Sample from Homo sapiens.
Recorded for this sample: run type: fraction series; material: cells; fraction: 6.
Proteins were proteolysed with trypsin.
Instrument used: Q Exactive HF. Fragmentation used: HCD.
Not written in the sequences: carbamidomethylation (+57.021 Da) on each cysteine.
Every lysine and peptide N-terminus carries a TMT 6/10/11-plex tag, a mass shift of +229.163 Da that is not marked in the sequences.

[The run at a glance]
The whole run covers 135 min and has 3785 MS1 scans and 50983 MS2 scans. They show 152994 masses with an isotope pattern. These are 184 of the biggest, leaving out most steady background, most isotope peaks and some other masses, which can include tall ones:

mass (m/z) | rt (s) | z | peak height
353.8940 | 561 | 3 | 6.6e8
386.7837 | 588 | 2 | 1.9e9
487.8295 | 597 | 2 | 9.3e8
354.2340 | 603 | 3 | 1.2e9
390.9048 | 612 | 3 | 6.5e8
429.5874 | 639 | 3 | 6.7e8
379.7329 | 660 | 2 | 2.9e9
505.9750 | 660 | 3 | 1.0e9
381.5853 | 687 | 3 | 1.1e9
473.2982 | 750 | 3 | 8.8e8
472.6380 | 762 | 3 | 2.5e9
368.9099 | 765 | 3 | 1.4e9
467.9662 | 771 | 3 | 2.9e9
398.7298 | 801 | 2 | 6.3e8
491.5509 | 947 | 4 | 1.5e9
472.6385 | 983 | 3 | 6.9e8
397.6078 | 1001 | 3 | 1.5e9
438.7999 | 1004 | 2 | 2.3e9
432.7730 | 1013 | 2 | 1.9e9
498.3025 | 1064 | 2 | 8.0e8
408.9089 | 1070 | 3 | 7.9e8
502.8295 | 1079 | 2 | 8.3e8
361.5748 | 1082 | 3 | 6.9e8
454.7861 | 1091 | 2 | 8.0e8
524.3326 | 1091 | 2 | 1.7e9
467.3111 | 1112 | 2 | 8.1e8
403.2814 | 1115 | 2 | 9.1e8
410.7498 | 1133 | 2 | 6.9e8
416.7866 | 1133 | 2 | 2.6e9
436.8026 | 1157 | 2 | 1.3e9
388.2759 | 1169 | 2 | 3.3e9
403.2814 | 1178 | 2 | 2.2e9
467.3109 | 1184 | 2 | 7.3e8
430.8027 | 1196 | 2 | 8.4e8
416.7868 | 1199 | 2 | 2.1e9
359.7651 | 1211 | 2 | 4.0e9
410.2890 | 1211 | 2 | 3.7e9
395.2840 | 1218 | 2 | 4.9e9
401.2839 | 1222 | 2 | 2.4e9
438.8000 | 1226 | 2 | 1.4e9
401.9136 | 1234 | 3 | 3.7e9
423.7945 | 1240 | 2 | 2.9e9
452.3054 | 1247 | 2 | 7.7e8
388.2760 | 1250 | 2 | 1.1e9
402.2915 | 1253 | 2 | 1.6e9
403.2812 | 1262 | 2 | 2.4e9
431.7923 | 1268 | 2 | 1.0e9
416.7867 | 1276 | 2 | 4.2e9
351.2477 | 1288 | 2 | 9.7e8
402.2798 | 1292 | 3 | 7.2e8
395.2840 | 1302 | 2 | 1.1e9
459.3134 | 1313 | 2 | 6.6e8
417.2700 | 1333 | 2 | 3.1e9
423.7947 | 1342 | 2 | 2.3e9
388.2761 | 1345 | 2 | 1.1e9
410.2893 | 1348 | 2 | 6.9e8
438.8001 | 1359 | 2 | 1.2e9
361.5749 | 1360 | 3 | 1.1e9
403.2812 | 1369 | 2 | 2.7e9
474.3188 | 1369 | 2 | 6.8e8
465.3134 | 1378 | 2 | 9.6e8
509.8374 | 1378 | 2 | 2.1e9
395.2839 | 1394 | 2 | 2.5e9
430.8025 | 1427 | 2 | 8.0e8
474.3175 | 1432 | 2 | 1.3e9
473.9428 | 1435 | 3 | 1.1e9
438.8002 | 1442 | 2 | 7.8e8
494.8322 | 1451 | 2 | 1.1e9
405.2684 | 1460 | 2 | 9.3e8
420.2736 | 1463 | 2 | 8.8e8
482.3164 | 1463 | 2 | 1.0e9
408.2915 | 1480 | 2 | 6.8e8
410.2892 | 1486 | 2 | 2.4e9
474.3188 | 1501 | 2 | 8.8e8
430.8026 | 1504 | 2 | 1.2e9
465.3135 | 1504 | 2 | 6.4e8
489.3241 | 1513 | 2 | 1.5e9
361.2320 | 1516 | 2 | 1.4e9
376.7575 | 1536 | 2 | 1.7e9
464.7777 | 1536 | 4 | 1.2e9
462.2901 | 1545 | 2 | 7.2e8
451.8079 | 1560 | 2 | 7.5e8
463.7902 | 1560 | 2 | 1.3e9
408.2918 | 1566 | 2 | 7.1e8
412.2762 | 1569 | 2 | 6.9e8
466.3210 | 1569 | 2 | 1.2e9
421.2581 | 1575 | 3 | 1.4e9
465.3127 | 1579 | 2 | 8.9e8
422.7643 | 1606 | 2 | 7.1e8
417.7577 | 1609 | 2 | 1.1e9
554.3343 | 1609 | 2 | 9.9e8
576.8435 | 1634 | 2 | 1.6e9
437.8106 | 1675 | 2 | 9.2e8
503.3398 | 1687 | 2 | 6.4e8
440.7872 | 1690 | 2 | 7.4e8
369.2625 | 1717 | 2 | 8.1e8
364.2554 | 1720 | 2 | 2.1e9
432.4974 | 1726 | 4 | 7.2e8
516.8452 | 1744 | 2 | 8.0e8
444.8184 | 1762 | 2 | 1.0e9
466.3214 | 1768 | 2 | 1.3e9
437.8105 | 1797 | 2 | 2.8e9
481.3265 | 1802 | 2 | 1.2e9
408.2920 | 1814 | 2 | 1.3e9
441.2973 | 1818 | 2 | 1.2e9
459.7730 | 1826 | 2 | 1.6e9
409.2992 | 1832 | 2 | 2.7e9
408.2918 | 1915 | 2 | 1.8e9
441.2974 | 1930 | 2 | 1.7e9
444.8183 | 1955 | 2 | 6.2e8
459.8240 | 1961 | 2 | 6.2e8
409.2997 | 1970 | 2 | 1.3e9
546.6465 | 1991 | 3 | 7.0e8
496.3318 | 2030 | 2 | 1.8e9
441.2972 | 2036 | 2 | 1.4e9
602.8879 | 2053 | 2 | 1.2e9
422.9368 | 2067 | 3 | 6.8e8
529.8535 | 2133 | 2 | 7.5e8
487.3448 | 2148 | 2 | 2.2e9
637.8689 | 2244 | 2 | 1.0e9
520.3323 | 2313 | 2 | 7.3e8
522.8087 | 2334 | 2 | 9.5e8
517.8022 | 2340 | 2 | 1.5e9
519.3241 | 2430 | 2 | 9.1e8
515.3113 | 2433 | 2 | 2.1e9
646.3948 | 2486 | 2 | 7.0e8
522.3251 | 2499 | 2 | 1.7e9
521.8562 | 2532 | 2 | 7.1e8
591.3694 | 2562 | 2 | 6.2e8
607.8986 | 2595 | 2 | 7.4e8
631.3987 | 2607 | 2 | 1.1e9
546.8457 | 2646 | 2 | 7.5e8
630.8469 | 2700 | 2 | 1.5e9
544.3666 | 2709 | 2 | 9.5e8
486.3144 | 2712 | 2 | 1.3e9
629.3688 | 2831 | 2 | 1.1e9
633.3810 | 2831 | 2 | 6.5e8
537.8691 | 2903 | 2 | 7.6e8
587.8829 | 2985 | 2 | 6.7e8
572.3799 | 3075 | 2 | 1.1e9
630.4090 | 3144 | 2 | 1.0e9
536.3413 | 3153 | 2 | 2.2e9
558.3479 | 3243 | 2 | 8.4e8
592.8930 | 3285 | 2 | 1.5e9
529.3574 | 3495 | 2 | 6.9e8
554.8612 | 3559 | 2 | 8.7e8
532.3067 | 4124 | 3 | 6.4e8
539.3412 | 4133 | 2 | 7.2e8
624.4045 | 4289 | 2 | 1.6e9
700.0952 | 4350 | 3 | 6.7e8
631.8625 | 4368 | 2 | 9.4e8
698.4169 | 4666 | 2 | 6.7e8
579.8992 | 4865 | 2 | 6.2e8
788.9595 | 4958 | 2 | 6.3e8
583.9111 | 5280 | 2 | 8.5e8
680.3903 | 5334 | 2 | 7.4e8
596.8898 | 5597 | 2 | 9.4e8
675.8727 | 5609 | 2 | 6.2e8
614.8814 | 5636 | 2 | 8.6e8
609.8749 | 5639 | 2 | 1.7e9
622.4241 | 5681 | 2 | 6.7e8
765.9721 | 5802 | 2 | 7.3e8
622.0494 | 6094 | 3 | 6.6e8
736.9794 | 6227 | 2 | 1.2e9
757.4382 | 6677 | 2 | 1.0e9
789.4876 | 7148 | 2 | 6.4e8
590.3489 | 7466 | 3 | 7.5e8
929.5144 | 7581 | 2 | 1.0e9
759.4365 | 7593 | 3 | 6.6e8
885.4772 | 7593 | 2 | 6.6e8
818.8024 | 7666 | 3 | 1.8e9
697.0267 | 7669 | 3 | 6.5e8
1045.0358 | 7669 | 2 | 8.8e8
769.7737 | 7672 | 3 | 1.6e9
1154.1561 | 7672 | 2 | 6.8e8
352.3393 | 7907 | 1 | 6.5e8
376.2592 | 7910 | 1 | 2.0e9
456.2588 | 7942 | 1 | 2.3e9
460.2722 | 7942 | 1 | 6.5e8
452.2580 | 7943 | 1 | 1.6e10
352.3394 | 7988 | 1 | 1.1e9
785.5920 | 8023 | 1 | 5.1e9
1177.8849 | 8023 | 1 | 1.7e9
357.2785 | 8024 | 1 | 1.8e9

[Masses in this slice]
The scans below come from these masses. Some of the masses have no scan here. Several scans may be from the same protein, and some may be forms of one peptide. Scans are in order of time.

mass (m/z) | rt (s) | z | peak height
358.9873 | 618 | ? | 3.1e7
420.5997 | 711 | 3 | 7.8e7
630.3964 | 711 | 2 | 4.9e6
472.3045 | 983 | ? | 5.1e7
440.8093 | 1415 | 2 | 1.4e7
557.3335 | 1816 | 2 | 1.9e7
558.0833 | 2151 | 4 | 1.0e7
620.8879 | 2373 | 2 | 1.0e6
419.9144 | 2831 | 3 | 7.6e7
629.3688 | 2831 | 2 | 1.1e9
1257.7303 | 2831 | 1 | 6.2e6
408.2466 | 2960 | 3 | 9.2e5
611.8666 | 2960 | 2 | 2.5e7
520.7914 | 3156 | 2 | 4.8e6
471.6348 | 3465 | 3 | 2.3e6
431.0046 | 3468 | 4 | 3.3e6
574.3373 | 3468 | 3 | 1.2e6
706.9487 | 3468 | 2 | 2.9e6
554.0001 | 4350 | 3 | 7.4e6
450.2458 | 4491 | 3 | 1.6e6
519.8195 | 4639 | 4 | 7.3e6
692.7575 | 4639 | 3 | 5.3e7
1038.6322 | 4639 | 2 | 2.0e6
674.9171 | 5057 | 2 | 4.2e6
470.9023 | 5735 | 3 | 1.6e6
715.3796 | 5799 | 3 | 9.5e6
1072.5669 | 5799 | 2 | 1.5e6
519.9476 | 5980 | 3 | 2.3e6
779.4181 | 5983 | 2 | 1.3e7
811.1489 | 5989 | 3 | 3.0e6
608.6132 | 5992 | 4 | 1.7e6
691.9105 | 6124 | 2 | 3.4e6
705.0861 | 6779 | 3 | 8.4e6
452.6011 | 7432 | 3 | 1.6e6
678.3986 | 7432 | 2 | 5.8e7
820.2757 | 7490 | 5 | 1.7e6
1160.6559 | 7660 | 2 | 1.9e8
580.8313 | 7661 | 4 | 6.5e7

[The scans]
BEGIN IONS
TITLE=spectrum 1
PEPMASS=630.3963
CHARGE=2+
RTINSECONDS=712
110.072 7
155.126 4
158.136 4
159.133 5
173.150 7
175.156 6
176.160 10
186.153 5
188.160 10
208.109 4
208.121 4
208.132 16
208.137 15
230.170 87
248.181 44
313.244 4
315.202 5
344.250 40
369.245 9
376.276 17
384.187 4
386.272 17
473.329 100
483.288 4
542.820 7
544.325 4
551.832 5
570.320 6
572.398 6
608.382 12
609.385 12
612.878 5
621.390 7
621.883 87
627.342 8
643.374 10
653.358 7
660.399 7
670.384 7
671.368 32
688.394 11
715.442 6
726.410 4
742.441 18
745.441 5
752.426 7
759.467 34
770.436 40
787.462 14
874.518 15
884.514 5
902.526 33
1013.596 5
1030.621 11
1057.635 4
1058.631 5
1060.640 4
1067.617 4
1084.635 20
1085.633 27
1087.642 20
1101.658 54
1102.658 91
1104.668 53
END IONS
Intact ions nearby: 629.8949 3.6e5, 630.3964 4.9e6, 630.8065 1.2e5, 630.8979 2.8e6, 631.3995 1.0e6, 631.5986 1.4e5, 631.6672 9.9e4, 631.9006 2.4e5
Interpretation: RGGSTVPK (highly likely, 90%)
Protein: Zinc transporter SLC39A7 (SLC39A7, Q92504)
Explained peaks: y2 (473.329); intact tag (230.170); prec-NH3++ (621.883); b6-NH3 (770.436); a6 (759.467); b5-NH3 (671.368); y1 (376.276); b1 (386.272); y7 (874.518); b6 (787.462); b5 (688.394); a5 (660.399); prec-H2O++ (621.390); b5-H2O (670.384); b4-NH3 (570.320); y3 (572.398); b7 (884.514); b3-NH3 (483.288)

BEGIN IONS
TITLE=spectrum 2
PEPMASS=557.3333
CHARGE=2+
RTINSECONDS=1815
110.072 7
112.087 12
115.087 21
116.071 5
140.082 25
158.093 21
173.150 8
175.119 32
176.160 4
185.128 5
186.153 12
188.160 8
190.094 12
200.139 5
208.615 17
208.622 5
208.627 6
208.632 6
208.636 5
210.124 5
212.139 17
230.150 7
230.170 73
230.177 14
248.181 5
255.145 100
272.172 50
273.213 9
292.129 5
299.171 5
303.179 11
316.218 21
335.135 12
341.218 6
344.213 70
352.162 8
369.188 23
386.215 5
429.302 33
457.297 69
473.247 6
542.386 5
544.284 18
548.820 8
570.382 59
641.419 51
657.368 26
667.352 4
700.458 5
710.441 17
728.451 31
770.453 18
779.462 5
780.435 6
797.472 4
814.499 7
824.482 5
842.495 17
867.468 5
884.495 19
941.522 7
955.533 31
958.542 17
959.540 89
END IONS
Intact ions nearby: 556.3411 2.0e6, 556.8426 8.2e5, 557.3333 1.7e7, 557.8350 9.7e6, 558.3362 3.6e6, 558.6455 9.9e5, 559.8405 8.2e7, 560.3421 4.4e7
Interpretation: NILASNPR (almost certain, 99%)
Protein: Histone chaperone ASF1A (ASF1A, Q9Y294) (or a close relative)
Explained peaks: y2-NH3 (255.145); intact tag (230.170); b1 (344.213); b2 (457.297); b3 (570.382); b4 (641.419); y2 (272.172); a2 (429.302); y1 (175.119); b5 (728.451); y6 (657.368); y3-NH3 (369.188); y1-NH3 (158.093); a1 (316.218); y7 (770.453); y5 (544.284); b5-H2O (710.441); b6 (842.495); imm. R-NH3 (112.087); prec-NH3++ (548.820); a6 (814.499); y4 (473.247); y3 (386.215); LA internal (185.128); a5 (700.458); a3 (542.386); b6-H2O (824.482)

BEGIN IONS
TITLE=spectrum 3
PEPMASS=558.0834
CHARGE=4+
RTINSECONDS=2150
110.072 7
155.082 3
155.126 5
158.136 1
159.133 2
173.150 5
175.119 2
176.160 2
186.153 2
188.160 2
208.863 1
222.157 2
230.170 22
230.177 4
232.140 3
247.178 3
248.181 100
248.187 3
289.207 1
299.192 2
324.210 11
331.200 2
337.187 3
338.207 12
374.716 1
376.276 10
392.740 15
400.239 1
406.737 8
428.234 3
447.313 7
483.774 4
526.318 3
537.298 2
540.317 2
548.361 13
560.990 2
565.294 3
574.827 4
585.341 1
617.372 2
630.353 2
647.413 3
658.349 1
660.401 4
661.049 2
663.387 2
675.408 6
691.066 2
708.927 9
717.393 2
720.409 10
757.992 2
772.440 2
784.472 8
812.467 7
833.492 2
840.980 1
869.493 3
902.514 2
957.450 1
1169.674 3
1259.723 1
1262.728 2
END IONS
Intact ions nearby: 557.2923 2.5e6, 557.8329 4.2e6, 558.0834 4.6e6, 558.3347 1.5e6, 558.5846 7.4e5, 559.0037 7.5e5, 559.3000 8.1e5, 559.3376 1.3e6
Interpretation: no peptide assigned

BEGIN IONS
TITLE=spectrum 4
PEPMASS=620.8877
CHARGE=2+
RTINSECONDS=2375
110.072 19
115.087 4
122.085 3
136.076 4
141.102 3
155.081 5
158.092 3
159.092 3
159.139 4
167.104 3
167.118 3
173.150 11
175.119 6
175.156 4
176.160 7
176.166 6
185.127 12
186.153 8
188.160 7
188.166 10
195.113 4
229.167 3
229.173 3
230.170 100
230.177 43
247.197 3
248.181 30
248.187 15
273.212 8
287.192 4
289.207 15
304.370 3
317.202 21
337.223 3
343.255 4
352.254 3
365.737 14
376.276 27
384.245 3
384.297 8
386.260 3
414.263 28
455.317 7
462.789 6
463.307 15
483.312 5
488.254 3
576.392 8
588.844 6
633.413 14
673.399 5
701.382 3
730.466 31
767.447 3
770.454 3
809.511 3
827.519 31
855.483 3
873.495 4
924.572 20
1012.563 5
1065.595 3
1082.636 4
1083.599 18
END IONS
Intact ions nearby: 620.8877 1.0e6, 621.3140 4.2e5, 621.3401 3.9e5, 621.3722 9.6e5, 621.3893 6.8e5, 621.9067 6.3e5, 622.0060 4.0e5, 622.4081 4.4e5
Interpretation: SPPPGLSK (almost certain, 99%)
Protein: 3'-5' exoribonuclease HELZ2 (HELZ2, Q9BYK8) (or a close relative)
Explained peaks: intact tag (230.170); y5 (730.466); y6 (827.519); y1 (376.276); b1 (317.202); y7 (924.572); y2 (463.307); a1 (289.207); y4 (633.413); y5++ (365.737); y3 (576.392); y7++ (462.789); a3 (483.312); a2 (386.260); y6-H2O (809.511)

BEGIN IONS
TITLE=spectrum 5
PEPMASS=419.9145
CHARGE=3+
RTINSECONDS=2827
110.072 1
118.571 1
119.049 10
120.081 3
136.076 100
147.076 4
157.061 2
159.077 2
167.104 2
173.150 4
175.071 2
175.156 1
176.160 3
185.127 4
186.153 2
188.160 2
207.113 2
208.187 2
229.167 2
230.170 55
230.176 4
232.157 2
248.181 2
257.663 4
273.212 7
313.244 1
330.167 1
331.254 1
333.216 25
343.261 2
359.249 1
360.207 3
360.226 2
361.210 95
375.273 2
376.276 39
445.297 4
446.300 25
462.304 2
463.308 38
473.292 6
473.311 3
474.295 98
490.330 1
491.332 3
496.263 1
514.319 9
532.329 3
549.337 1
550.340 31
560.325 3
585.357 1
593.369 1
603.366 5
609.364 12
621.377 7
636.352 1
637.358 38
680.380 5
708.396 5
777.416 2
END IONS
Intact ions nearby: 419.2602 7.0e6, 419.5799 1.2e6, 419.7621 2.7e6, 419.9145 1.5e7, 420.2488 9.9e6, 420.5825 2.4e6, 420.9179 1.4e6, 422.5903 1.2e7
Interpretation: MIYASSK (almost certain, 99%)
Protein: Cofilin-1 (CFL1, P23528) (or a close relative)
Explained peaks: imm. Y (136.076); b2 (474.295); b1 (361.210); intact tag (230.170); y1 (376.276); y2 (463.308); b3 (637.358); y3 (550.340); a2 (446.300); a1 (333.216); a3 (609.364); y4 (621.377); b4 (708.396); y4-H2O (603.366); SS-CO internal (147.076); y2-H2O (445.297); y3-H2O (532.329); SS-H2O internal (157.061); y2++ (232.157); SS internal (175.071); b5-H2O (777.416); AS internal (159.077); y1-NH3 (359.249)

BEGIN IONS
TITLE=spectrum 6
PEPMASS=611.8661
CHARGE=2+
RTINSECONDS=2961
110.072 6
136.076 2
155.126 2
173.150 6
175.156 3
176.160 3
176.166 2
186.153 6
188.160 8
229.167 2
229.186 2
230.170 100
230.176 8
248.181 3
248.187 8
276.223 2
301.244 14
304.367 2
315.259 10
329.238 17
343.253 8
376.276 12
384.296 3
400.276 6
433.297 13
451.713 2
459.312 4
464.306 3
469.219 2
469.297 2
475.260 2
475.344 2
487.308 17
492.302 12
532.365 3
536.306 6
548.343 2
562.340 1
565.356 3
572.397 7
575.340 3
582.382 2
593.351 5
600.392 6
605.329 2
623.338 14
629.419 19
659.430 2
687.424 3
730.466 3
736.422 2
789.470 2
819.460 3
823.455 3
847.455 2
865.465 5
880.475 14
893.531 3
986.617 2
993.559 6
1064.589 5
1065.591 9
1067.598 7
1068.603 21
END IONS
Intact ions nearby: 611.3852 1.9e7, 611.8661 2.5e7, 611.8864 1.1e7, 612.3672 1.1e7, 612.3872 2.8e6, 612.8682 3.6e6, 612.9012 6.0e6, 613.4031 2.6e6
Interpretation: LGSISCK (almost certain, 99%)
Protein: Tyrosine--tRNA ligase, cytoplasmic (YARS1, P54577)
Explained peaks: intact tag (230.170); b3 (487.308); y6 (880.475); y3 (623.338); y1 (376.276); a1 (315.259); b1 (343.253); a4 (572.397); b2 (400.276); b4 (600.392); y2 (536.306); a3 (459.312); b5 (687.424); y5 (823.455); a6 (819.460); y4 (736.422); y3-H2O (605.329); a5 (659.430); b6 (847.455); b4-H2O (582.382); b3-H2O (469.297)
Probably co-isolated: VYTPVGK [z=2] - y2 (433.297); b2 (492.302); y3 (532.365); b3 (593.351); y4 (629.419); y5 (730.466); b5 (789.470); y6 (893.531)

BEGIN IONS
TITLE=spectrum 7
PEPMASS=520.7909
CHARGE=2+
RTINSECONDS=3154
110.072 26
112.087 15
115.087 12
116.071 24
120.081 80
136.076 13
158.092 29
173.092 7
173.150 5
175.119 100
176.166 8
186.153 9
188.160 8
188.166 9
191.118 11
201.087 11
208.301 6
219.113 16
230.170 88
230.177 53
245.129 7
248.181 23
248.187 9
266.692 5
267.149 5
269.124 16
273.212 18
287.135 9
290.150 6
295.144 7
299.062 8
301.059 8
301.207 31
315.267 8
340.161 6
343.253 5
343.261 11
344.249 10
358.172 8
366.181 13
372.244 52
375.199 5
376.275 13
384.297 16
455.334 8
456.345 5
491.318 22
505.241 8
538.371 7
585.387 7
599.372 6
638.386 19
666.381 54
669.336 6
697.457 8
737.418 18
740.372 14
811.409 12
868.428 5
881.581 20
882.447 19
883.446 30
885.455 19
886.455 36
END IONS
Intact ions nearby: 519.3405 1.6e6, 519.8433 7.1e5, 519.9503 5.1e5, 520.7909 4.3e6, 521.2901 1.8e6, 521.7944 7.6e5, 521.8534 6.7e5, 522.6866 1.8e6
Interpretation: AAFFAER (highly likely, 95%)
Protein: Lipopolysaccharide-responsive and beige-like anchor protein (LRBA, P50851)
Explained peaks: y1 (175.119); intact tag (230.170); imm. F (120.081); b4 (666.381); b2 (372.244); b1 (301.207); y1-NH3 (158.092); a3 (491.318); a4 (638.386); a1 (273.212); b5 (737.418); AF internal (219.113); imm. R-NH3 (112.087); y6 (740.372); AFF internal (366.181); AF-CO internal (191.118); AE internal (201.087); a2 (344.249); y2-NH3 (287.135); y3-NH3 (358.172); y4-NH3 (505.241); FF internal (295.144); AE-CO internal (173.092); y5 (669.336); y3 (375.199); FF-CO internal (267.149)

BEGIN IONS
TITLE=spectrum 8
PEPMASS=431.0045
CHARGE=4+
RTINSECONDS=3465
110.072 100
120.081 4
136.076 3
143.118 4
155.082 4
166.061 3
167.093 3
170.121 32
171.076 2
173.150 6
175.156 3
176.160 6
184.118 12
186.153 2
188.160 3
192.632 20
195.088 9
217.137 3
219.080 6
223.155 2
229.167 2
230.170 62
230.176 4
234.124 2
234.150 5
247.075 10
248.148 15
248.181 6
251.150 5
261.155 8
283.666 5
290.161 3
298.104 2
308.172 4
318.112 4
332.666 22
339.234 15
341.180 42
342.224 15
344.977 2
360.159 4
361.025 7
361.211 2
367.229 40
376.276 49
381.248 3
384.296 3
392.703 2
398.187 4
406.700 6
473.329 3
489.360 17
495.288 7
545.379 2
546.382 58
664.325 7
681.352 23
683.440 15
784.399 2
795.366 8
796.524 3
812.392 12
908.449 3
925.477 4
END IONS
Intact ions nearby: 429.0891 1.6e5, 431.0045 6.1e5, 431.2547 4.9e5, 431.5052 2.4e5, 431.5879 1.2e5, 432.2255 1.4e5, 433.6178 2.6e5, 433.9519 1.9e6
Interpretation: HQADMLLHGIK (almost certain, 99%)
Protein: Protein FAM118A (FAM118A, Q9NWS6)
Explained peaks: imm. H (110.072); intact tag (230.170); y3 (546.382); y1 (376.276); b4++ (341.180); b1 (367.229); b4 (681.352); b4-NH3++ (332.666); y2 (489.360); y4++ (342.224); a1 (339.234); b2++ (248.148); y4 (683.440); b1++ (184.118); b5 (812.392); DM internal (247.075); HG internal (195.088); b5-NH3 (795.366); b4-NH3 (664.325); b2 (495.288); DM-CO internal (219.080); b5++ (406.700); LH internal (251.150); b3++ (283.666); LHG internal (308.172); b5-NH3++ (398.187); ADM internal (318.112); b6 (925.477); DML internal (360.159); y5 (796.524); HG-CO internal (167.093); b6-NH3 (908.449); LH-CO internal (223.155); a5 (784.399)

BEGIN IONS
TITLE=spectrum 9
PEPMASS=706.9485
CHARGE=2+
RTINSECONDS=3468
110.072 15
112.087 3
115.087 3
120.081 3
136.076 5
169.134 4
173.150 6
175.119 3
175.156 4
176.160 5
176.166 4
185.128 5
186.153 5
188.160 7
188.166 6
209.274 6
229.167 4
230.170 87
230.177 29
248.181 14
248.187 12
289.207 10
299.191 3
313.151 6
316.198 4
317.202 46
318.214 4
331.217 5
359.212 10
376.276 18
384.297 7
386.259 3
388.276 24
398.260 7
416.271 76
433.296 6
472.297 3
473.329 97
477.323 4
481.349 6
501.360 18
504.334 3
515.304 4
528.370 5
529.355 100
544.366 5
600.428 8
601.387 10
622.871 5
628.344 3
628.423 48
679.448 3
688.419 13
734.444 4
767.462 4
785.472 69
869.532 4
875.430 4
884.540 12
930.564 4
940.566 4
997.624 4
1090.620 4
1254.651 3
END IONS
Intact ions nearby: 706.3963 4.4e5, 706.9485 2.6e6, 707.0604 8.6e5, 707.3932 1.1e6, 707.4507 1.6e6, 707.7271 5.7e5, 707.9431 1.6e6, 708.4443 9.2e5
Interpretation: SVIVPSGAPK (almost certain, 99%)
Protein: Eukaryotic peptide chain release factor GTP-binding subunit ERF3B (GSPT2, Q8IYD1)
Explained peaks: b3 (529.355); y2 (473.329); intact tag (230.170); b2 (416.271); y6 (785.472); b4 (628.423); b1 (317.202); a2 (388.276); y1 (376.276); a3 (501.360); y5 (688.419); y7 (884.540); a1 (289.207); y4 (601.387); a4 (600.428); b2-H2O (398.260); PSGA internal (313.151); y3 (544.366); y6-H2O (767.462); y8 (997.624); b7 (869.532); b8 (940.566)

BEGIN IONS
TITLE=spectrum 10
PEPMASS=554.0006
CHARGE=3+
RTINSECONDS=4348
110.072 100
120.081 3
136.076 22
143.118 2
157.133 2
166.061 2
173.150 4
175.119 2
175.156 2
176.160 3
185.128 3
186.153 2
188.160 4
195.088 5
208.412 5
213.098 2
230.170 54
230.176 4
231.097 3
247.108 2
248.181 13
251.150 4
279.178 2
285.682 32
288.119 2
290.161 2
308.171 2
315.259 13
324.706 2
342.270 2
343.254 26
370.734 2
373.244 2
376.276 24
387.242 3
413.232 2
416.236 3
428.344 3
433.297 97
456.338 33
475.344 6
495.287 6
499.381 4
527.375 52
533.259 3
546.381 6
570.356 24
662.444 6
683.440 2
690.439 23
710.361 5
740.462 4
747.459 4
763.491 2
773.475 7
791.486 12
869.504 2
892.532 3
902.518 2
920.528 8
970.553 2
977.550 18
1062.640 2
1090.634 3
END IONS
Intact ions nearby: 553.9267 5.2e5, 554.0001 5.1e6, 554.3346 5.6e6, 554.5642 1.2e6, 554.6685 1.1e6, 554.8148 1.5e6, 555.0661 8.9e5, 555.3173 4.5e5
Interpretation: ILAYTEGLHGK (almost certain, 99%)
Protein: Lipopolysaccharide-responsive and beige-like anchor protein (LRBA, P50851)
Explained peaks: imm. H (110.072); y2 (433.297); intact tag (230.170); b3 (527.375); b2 (456.338); y3++ (285.682); b1 (343.254); y3 (570.356); y1 (376.276); b4 (690.439); imm. Y (136.076); b7 (977.550); a1 (315.259); b5 (791.486); b6 (920.528); b5-H2O (773.475); a4 (662.444); HG internal (195.088); y5 (740.462); a3 (499.381); LH internal (251.150); a2 (428.344); TE internal (231.097); LA internal (185.128); a6 (892.532); b8 (1090.634); b6-H2O (902.518); TEG internal (288.119); y6 (869.504); a8 (1062.640); GLH internal (308.171); y7 (970.553); y5++ (370.734); a5 (763.491); y4 (683.440); LA-CO internal (157.133)

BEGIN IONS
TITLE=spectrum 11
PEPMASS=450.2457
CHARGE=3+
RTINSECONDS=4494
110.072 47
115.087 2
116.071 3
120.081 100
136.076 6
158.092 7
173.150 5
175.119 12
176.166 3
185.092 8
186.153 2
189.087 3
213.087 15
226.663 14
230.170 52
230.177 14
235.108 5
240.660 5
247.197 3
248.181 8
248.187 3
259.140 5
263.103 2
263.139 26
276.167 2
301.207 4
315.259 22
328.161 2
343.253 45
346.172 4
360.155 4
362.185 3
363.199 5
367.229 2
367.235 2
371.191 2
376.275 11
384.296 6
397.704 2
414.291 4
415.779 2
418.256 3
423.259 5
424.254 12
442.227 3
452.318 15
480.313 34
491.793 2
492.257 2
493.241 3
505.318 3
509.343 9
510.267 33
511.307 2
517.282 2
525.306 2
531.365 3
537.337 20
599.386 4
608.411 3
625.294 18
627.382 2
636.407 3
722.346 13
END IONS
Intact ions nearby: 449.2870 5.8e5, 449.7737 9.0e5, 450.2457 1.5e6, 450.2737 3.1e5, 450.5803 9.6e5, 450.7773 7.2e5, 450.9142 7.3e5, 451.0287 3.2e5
Interpretation: IHFPDFSTR (almost certain, 99%)
Protein: Polycomb protein EED (EED, O75530)
Explained peaks: imm. F (120.081); intact tag (230.170); imm. H (110.072); b1 (343.253); b2 (480.313); y4 (510.267); a1 (315.259); y5 (625.294); PD internal (213.087); a2 (452.318); y6 (722.346); y1 (175.119); PD-CO internal (185.092); y1-NH3 (158.092); y3 (363.199); y2-NH3 (259.140); FS internal (235.108); b2++ (240.660); FPD internal (360.155); y3-NH3 (346.172); a3 (599.386); y4-NH3 (493.241); ST internal (189.087); y2 (276.167); b3 (627.382); DF internal (263.103); y4-H2O (492.257)

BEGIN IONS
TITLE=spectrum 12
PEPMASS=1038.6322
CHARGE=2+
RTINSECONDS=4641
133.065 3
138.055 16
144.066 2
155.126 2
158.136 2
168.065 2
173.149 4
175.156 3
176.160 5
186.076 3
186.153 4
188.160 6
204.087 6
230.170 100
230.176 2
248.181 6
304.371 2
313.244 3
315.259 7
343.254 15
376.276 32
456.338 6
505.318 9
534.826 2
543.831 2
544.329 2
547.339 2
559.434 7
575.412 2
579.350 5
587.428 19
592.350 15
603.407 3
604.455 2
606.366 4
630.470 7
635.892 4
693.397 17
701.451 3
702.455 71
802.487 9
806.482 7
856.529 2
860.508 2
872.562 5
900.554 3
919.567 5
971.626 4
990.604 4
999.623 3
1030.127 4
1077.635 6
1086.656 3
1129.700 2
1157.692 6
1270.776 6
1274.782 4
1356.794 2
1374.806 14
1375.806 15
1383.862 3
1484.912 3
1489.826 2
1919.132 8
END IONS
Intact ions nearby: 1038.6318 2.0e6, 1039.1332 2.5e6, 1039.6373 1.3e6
Interpretation: LIFQEGKPVTEK (highly likely, 90%)
Protein: Lipopolysaccharide-responsive and beige-like anchor protein (LRBA, P50851)
Explained peaks: intact tag (230.170); y1 (376.276); b1 (343.254); y2 (505.318); y5 (802.487); a1 (315.259); b2 (456.338); prec-NH3++ (1030.127); y3 (606.366); b7 (1274.782); b3 (603.407); b5 (860.508); a3 (575.412)

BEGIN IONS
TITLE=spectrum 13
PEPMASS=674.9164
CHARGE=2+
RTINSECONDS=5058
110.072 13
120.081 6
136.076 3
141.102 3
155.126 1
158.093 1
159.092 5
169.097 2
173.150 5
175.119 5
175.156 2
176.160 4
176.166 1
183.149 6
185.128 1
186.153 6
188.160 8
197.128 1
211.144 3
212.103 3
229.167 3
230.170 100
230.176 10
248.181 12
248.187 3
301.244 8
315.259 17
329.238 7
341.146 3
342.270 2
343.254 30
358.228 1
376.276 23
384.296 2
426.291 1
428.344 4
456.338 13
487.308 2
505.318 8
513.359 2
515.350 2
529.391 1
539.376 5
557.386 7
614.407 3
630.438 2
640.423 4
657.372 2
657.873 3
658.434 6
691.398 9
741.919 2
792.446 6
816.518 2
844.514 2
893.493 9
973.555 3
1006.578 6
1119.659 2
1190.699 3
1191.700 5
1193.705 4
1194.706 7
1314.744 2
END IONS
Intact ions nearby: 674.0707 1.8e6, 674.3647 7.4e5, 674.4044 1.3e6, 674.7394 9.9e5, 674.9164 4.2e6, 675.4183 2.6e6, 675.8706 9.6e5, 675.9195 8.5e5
Interpretation: LITTWEK (almost certain, 99%)
Protein: Transmembrane protein 19 (TMEM19, Q96HH6)
Explained peaks: intact tag (230.170); b1 (343.254); y1 (376.276); a1 (315.259); b2 (456.338); y5 (893.493); y3 (691.398); y2 (505.318); b3 (557.386); b4 (658.434); y4 (792.446); y6 (1006.578); b3-H2O (539.376); imm. W (159.092); b4-H2O (640.423); a2 (428.344); b6 (973.555); a5 (816.518); b5 (844.514); a4 (630.438); y2-H2O (487.308); a3 (529.391)

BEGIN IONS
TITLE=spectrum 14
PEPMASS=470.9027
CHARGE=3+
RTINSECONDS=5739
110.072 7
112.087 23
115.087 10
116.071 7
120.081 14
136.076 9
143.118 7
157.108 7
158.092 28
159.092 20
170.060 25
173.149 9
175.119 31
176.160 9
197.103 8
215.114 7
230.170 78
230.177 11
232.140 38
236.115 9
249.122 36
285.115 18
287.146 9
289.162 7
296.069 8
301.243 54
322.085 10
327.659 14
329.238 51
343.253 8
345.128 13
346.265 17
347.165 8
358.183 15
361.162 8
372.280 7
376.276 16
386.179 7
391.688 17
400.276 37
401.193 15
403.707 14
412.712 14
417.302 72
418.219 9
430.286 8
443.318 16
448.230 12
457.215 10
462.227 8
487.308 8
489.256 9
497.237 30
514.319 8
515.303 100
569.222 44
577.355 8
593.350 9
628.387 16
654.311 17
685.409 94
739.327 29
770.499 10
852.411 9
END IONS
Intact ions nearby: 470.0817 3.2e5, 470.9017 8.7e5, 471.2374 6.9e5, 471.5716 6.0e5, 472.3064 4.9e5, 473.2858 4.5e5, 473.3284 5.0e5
Interpretation: not identified

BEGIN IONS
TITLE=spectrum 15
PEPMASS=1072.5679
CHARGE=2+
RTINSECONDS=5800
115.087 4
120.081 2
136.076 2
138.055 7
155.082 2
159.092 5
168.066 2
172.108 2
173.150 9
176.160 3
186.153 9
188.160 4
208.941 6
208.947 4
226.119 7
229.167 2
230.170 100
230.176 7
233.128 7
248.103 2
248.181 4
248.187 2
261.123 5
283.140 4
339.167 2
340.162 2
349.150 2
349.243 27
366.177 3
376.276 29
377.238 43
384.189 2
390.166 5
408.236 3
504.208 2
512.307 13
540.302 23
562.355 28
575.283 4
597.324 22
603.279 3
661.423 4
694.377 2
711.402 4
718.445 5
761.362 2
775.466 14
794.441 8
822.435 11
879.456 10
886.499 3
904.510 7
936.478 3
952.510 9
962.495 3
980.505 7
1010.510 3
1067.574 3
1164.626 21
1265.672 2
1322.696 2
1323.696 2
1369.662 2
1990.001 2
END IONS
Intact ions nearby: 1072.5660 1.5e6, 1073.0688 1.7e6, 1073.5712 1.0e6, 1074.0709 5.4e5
Interpretation: FYGPQGTPYEGGVWK (almost certain, 99%)
Protein: Ubiquitin-conjugating enzyme E2 H (UBE2H, P62256)
Explained peaks: intact tag (230.170); b1 (377.238); y1 (376.276); y2 (562.355); a1 (349.243); b2 (540.302); b3 (597.324); y8 (1164.626); y5 (775.466); a2 (512.307); b5 (822.435); b6 (879.456); a7 (952.510); a5 (794.441); b7 (980.505); y6 (904.510); PY-CO internal (233.128); PQ internal (226.119); imm. W (159.092); y4 (718.445); PY internal (261.123); PYE internal (390.166); y3 (661.423); GPQ internal (283.140); PYEGGV internal (603.279); y7 (1067.574); b7-H2O (962.495); y6-H2O (886.499); imm. Y (136.076); PYEGG internal (504.208); y10 13C (1323.696); y10 (1322.696); GP internal (155.082); GPQG internal (340.162); PQGT internal (384.189); b4 (694.377); b10 (1369.662); y9 (1265.672); imm. F (120.081)

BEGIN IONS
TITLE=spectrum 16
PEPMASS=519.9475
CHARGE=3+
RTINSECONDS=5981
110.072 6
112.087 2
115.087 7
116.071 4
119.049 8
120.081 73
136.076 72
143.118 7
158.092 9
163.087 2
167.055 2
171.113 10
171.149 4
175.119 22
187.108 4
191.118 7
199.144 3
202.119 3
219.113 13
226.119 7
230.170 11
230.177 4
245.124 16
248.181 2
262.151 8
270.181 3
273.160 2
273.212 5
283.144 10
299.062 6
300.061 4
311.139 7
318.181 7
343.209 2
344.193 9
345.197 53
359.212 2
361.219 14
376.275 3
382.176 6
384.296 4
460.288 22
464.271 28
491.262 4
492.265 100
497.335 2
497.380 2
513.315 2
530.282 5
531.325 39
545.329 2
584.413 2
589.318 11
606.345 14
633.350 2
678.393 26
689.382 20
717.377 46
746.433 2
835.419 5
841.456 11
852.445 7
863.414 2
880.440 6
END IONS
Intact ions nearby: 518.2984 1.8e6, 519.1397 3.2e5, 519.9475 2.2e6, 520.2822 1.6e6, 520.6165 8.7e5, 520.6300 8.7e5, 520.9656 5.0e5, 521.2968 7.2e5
Interpretation: DFPQYFAVVSR (almost certain, 99%)
Protein: Ankyrin-3 (ANK3, Q12955) (or a close relative)
Explained peaks: b2 (492.265); imm. F (120.081); imm. Y (136.076); b1 (345.197); b4 (717.377); y5 (531.325); a2 (464.271); y6 (678.393); y1 (175.119); y4 (460.288); a4 (689.382); y2-NH3 (245.124); y3 (361.219); FA internal (219.113); intact tag (230.170); y7 (841.456); b3 (589.318); AV internal (171.113); YF-CO internal (283.144); y1-NH3 (158.092); y3-NH3 (344.193); y2 (262.151); a5 (852.445); FAV internal (318.181); PQ internal (226.119); YF internal (311.139); AV-CO internal (143.118); FA-CO internal (191.118); b5 (880.440); YFA internal (382.176); VV-CO internal (171.149); VS internal (187.108); VV internal (199.144); AVV internal (270.181); b5-NH3 (863.414); imm. R-NH3 (112.087); y5-H2O (513.315); y3-H2O (343.209)

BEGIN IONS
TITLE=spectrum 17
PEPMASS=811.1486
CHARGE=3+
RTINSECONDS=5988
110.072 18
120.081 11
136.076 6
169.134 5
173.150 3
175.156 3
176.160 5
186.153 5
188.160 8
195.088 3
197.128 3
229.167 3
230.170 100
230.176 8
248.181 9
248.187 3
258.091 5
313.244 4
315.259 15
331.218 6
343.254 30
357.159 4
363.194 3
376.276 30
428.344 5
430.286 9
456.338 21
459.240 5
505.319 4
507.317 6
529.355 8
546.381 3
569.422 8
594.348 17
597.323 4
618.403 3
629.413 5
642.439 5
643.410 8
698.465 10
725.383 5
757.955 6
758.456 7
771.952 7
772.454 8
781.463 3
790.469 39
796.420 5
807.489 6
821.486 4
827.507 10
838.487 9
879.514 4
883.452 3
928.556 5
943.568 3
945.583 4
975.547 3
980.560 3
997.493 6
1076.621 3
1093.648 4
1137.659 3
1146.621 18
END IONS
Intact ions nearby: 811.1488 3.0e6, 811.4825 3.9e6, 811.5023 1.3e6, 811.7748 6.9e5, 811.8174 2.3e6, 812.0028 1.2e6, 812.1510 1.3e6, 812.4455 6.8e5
Interpretation: LIIEETKPCVPVSMK (almost certain, 99%)
Protein: Ankyrin-3 (ANK3, Q12955)
Explained peaks: intact tag (230.170); y5 (790.469); b1 (343.254); y1 (376.276); b2 (456.338); y8 (1146.621); y3 (594.348); a1 (315.259); b4 (698.465); b5 (827.507); b3 (569.422); b7++ (643.410); y5-H2O (772.454); b9++ (771.952); y2 (507.317); PC internal (258.091); b6 (928.556); a2 (428.344); VP-CO internal (169.134); PCV internal (357.159); b10++ (821.486); VP internal (197.128)
Probably co-isolated: TVVLTGFEAVK [z=2] - b2 (430.286); b3 (529.355); y3 (546.381); b4 (642.439); y6 (879.514); y7 (980.560); b8 (1076.621); y8 (1093.648)

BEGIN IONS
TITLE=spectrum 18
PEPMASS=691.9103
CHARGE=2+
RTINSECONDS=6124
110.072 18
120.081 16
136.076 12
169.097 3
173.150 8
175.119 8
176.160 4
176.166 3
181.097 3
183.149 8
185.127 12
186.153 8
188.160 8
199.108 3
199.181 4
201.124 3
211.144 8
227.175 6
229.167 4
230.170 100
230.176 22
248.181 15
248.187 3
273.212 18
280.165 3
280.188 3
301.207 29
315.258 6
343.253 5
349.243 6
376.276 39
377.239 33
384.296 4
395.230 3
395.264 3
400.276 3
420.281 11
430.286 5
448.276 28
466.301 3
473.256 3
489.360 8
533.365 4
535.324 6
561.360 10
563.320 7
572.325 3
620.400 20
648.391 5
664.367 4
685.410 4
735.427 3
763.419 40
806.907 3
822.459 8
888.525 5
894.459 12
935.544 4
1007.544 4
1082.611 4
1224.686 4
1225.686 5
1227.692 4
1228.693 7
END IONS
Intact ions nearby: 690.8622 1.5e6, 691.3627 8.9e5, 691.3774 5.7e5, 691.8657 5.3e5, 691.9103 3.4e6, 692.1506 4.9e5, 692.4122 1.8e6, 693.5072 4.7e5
Interpretation: AFLSDMIK (almost certain, 99%)
Protein: Lipopolysaccharide-responsive and beige-like anchor protein (LRBA, P50851)
Explained peaks: intact tag (230.170); b5 (763.419); y1 (376.276); b1 (301.207); b2 (448.276); y3 (620.400); a1 (273.212); imm. F (120.081); b6 (894.459); a2 (420.281); b3 (561.360); y2 (489.360); y5 (822.459); b4 (648.391); b7 (1007.544); y6 (935.544); y7 (1082.611); a3 (533.365); y4 (735.427)

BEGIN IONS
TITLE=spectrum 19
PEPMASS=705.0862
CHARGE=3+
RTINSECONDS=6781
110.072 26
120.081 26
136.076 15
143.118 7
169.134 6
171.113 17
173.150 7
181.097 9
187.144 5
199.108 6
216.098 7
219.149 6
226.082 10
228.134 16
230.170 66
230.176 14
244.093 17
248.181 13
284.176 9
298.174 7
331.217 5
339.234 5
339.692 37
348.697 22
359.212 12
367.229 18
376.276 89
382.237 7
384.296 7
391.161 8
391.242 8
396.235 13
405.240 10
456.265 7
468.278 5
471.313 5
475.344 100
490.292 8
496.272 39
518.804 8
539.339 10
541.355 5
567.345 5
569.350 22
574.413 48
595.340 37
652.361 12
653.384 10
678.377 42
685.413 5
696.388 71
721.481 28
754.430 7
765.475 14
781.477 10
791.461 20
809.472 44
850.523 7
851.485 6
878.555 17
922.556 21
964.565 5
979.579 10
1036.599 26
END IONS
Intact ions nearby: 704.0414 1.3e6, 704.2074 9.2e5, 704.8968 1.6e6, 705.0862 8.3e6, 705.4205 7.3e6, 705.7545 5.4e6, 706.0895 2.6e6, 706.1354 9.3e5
Interpretation: HEVTILGGLNEFVVK (almost certain, 99%)
Protein: Ubiquitin-conjugating enzyme E2 H (UBE2H, P62256)
Explained peaks: y2 (475.344); y1 (376.276); b4 (696.388); intact tag (230.170); y3 (574.413); b5 (809.472); b4-H2O (678.377); b2 (496.272); b4-H2O++ (339.692); b3 (595.340); y4 (721.481); b8 (1036.599); imm. F (120.081); imm. H (110.072); b4++ (348.697); b6 (922.556); b5-H2O (791.461); b1 (367.229); NE internal (244.093); LG internal (171.113); LN internal (228.134); b5-H2O++ (396.235); b7 (979.579); NE-H2O internal (226.082); b5++ (405.240); a5 (781.477); b7++ (490.292); NEF internal (391.161); b8++ (518.804); NE-CO internal (216.098); LG-CO internal (143.118); y5 (850.523); b3++ (298.174); a1 (339.234); y6 (964.565); a3 (567.345); a2 (468.278)

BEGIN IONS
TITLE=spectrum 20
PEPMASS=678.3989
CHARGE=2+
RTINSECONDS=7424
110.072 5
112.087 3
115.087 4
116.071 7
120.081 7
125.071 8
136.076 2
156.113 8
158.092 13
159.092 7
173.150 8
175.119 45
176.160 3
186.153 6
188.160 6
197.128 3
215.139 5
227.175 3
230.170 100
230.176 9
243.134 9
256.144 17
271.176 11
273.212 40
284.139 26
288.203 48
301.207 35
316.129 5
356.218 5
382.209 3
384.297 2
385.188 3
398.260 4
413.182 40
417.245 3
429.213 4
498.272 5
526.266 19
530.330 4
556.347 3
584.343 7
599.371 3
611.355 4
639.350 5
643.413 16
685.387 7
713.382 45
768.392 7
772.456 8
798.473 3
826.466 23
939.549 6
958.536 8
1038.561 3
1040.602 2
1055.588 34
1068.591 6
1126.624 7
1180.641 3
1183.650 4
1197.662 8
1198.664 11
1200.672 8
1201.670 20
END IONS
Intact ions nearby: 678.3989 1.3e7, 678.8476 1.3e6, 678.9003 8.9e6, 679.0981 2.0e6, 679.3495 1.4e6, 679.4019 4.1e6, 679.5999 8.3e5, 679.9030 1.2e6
Interpretation: APWELLELR (almost certain, 99%)
Protein: Tyrosine--tRNA ligase, cytoplasmic (YARS1, P54577)
Explained peaks: intact tag (230.170); y2 (288.203); y1 (175.119); b4 (713.382); PWE internal (413.182); a1 (273.212); b1 (301.207); y8 (1055.588); PW internal (284.139); b5 (826.466); PWEL internal (526.266); PW-CO internal (256.144); y5 (643.413); y1-NH3 (158.092); y2-NH3 (271.176); EL internal (243.134); y7 (958.536); y6 (772.456); a4 (685.387); PWELLE internal (768.392); imm. W (159.092); b3 (584.343); b7 (1068.591); b6 (939.549); WE internal (316.129); ELL internal (356.218); EL-CO internal (215.139); PWELL internal (639.350); b2 (398.260); WEL internal (429.213); y4 (530.330); a5 (798.473); LL internal (227.175); y8-NH3 (1038.561); y3 (417.245); a3 (556.347); imm. R-NH3 (112.087); a7 (1040.602)

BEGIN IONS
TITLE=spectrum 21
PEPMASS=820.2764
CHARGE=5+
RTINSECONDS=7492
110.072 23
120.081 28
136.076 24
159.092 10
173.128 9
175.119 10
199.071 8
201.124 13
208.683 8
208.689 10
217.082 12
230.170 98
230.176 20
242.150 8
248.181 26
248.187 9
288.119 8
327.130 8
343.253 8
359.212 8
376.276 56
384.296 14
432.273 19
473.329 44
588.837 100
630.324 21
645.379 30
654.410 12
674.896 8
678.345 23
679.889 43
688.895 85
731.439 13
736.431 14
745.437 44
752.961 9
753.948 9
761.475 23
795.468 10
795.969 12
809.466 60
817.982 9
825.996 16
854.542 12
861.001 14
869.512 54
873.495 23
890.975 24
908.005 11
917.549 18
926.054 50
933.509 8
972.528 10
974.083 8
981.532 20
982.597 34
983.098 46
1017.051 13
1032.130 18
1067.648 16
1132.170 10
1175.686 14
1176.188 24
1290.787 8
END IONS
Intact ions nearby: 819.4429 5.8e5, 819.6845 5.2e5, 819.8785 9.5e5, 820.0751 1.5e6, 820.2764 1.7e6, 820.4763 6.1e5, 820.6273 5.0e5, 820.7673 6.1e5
Interpretation: EFKPTDISLQQSEAVILSETISPLRPQRPK isolated at M+2 (almost certain, 99%)
Protein: Dedicator of cytokinesis protein 1 (DOCK1, Q14185)
Explained peaks: b6++ (588.837); intact tag (230.170); b8++ (688.895); b10++ (809.466); y1 (376.276); y13++ (869.512); y14++ (926.054); y15++ 13C (983.098); y2 (473.329); b9++ (745.437); b8-H2O++ (679.889); y15++ (982.597); b7++ (645.379); imm. F (120.081); y19++ 13C (1176.188); b11++ (873.495); y11++ (761.475); b13++ (981.532); b3++ (432.273); y16++ (1032.130); y14-NH3++ (917.549); y12++ (825.996); y17++ (1067.648); y19++ (1175.686); b9-H2O++ (736.431); y13-NH3++ (861.001); b14++ (1017.051); IS internal (201.124); y5 (854.542); y9++ (654.410); TD internal (217.082); b12-H2O++ (908.005); y18++ (1132.170); b13-H2O++ (972.528); y11-NH3++ (752.961); IS-CO internal (173.128); TD-H2O internal (199.071); y9-NH3 (1290.787); y15-NH3++ (974.083); LQ internal (242.150); SEA internal (288.119); b1 (359.212)

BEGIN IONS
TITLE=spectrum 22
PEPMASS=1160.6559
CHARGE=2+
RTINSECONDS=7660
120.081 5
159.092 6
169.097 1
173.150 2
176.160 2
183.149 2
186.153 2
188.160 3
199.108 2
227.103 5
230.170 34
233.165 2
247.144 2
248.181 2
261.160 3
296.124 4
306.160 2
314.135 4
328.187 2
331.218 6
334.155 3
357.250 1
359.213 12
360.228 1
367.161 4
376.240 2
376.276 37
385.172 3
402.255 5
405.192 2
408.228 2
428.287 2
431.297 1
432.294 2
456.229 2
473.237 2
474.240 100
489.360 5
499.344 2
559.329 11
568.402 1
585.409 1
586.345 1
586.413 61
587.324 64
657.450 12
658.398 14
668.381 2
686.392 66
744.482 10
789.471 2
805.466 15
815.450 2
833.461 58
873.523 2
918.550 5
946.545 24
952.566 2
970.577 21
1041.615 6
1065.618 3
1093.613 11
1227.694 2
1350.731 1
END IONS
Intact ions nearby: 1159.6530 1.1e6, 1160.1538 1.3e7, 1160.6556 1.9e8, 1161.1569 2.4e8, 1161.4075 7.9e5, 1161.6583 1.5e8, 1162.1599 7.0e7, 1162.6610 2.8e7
Interpretation: EDLVFIFWAPESAPLK (almost certain, 99%)
Protein: Cofilin-1 (CFL1, P23528) (or a close relative)
Explained peaks: b2 (474.240); b4 (686.392); b3 (587.324); y3 (586.413); b5 (833.461); y1 (376.276); intact tag (230.170); b6 (946.545); y7 (970.577); a5 (805.466); a4 (658.398); b1 (359.213); y4 (657.450); b7 (1093.613); a3 (559.329); y5 (744.482); y8 (1041.615); a1 (331.218); imm. W (159.092); imm. F (120.081); y2 (489.360); PE internal (227.103); a6 (918.550); PES-H2O internal (296.124); PES internal (314.135); FI internal (261.160); FW internal (334.155); APES internal (385.172); a7 (1065.618); PE-CO internal (199.108); FI-CO internal (233.165); DLV internal (328.187); y6 (873.523); FWA internal (405.192); y9 (1227.694); b5-H2O (815.450); FW-CO internal (306.160); y7-H2O (952.566); VF internal (247.144); b2-H2O (456.229); b4-H2O (668.381); FIF internal (408.228); AP internal (169.097); b9 (1350.731); y3-H2O (568.402); LVF internal (360.228)

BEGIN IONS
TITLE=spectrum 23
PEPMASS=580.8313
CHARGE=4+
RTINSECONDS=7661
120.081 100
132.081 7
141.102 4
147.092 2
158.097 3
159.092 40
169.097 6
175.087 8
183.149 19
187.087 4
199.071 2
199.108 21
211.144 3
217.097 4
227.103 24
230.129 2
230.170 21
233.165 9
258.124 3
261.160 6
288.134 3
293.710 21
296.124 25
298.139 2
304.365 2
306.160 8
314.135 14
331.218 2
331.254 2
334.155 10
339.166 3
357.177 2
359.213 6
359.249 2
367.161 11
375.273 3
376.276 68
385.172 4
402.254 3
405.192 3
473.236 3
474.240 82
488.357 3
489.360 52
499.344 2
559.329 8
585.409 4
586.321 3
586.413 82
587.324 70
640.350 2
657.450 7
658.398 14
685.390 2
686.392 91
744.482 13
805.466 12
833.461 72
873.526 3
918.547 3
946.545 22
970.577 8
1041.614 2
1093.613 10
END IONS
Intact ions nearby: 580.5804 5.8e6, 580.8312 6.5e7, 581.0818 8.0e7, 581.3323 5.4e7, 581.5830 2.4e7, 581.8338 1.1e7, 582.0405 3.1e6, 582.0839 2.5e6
The same neutral mass as scan 22, at another charge and at about the same time. Shared peaks include that scan's y1, y2, y3, y4, y5, y6, y7 and y8.
Interpretation: EDLVFIFWAPESAPLK (almost certain, 99%)
Protein: Cofilin-1 (CFL1, P23528) (or a close relative)
Explained peaks: imm. F (120.081); b4 (686.392); b2 (474.240); y3 (586.413); b5 (833.461); b3 (587.324); y1 (376.276); y2 (489.360); imm. W (159.092); PES-H2O internal (296.124); PE internal (227.103); b6 (946.545); intact tag (230.170); PE-CO internal (199.108); y3++ (293.710); PL-CO internal (183.149); PES internal (314.135); a4 (658.398); y5 (744.482); a5 (805.466); b7 (1093.613); FW internal (334.155); FI-CO internal (233.165); y7 (970.577); FW-CO internal (306.160); a3 (559.329); y4 (657.450); b1 (359.213); AP internal (169.097); FI internal (261.160); APES internal (385.172); AP-CO internal (141.102); y6 (873.526); WA internal (258.124); a6 (918.547); PL internal (211.144); FWA internal (405.192); APE internal (298.139); a1 (331.218); WA-CO internal (230.129); y8 (1041.614); y1-NH3 (359.249)

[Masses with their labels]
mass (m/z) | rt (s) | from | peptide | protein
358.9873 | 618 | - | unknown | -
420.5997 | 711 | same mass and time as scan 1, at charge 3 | RGGSTVPK | SLC39A7
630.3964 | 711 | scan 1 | RGGSTVPK | SLC39A7
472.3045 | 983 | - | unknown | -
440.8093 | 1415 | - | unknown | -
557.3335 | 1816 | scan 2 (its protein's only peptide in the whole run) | NILASNPR | ASF1A (or a close relative) (rests on one peptide)
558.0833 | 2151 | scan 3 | unknown | -
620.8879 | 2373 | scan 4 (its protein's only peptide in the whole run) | SPPPGLSK | HELZ2 (or a close relative) (rests on one peptide)
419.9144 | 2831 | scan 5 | MIYASSK | CFL1 (or a close relative)
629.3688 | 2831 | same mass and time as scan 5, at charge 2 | MIYASSK | CFL1 (or a close relative)
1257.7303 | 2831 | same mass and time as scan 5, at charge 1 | MIYASSK | CFL1 (or a close relative)
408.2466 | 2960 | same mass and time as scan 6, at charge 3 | LGSISCK | YARS1
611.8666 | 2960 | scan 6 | LGSISCK | YARS1
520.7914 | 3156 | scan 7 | AAFFAER | LRBA
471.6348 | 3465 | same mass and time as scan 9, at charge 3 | SVIVPSGAPK | GSPT2
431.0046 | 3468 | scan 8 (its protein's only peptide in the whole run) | HQADMLLHGIK | FAM118A (rests on one peptide)
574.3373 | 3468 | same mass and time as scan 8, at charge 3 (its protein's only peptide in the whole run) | HQADMLLHGIK | FAM118A (rests on one peptide)
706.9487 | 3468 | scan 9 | SVIVPSGAPK | GSPT2
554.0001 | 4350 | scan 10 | ILAYTEGLHGK | LRBA
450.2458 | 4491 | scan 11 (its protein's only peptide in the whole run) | IHFPDFSTR | EED (rests on one peptide)
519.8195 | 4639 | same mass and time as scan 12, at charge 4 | LIFQEGKPVTEK | LRBA
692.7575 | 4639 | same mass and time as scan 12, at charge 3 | LIFQEGKPVTEK | LRBA
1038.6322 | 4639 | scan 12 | LIFQEGKPVTEK | LRBA
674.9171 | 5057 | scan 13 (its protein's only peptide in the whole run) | LITTWEK | TMEM19 (rests on one peptide)
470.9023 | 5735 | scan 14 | unknown | -
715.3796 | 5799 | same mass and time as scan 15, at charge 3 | FYGPQGTPYEGGVWK | UBE2H
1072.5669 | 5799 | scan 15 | FYGPQGTPYEGGVWK | UBE2H
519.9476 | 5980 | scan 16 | DFPQYFAVVSR | ANK3 (or a close relative)
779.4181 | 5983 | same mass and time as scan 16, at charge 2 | DFPQYFAVVSR | ANK3 (or a close relative)
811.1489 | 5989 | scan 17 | LIIEETKPCVPVSMK | ANK3
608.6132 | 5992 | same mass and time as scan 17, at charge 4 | LIIEETKPCVPVSMK | ANK3
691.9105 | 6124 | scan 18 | AFLSDMIK | LRBA
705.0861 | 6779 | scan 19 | HEVTILGGLNEFVVK | UBE2H
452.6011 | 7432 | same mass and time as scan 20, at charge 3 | APWELLELR | YARS1
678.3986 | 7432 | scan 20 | APWELLELR | YARS1
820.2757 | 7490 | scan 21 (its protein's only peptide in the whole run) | EFKPTDISLQQSEAVILSETISPLRPQRPK isolated at M+2 | DOCK1 (rests on one peptide)
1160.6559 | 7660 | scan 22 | EDLVFIFWAPESAPLK | CFL1 (or a close relative)
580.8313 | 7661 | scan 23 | EDLVFIFWAPESAPLK | CFL1 (or a close relative)

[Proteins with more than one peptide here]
- Scans 5, 22 and 23: 2 peptides of Cofilin-1 (CFL1, P23528). These scans cover residues 97-112 and 115-121 of its 166 residues. Each could also come from a close relative.
- Scans 6 and 20: 2 peptides of Tyrosine--tRNA ligase, cytoplasmic (YARS1, P54577). These scans cover residues 85-93 and 514-520 of its 528 residues.
- Scans 7, 10, 12 and 18: 4 peptides of Lipopolysaccharide-responsive and beige-like anchor protein (LRBA, P50851). These scans cover residues 841-848, 1154-1165, 2122-2132 and 2281-2287 of its 2863 residues.
- Scans 15 and 19: 2 peptides of Ubiquitin-conjugating enzyme E2 H (UBE2H, P62256). These scans cover residues 23-52 of its 183 residues.
- Scans 16 and 17: 2 peptides of Ankyrin-3 (ANK3, Q12955). These scans cover residues 1129-1139 and 4313-4327 of its 4377 residues. 1 of the peptides could also come from a close relative.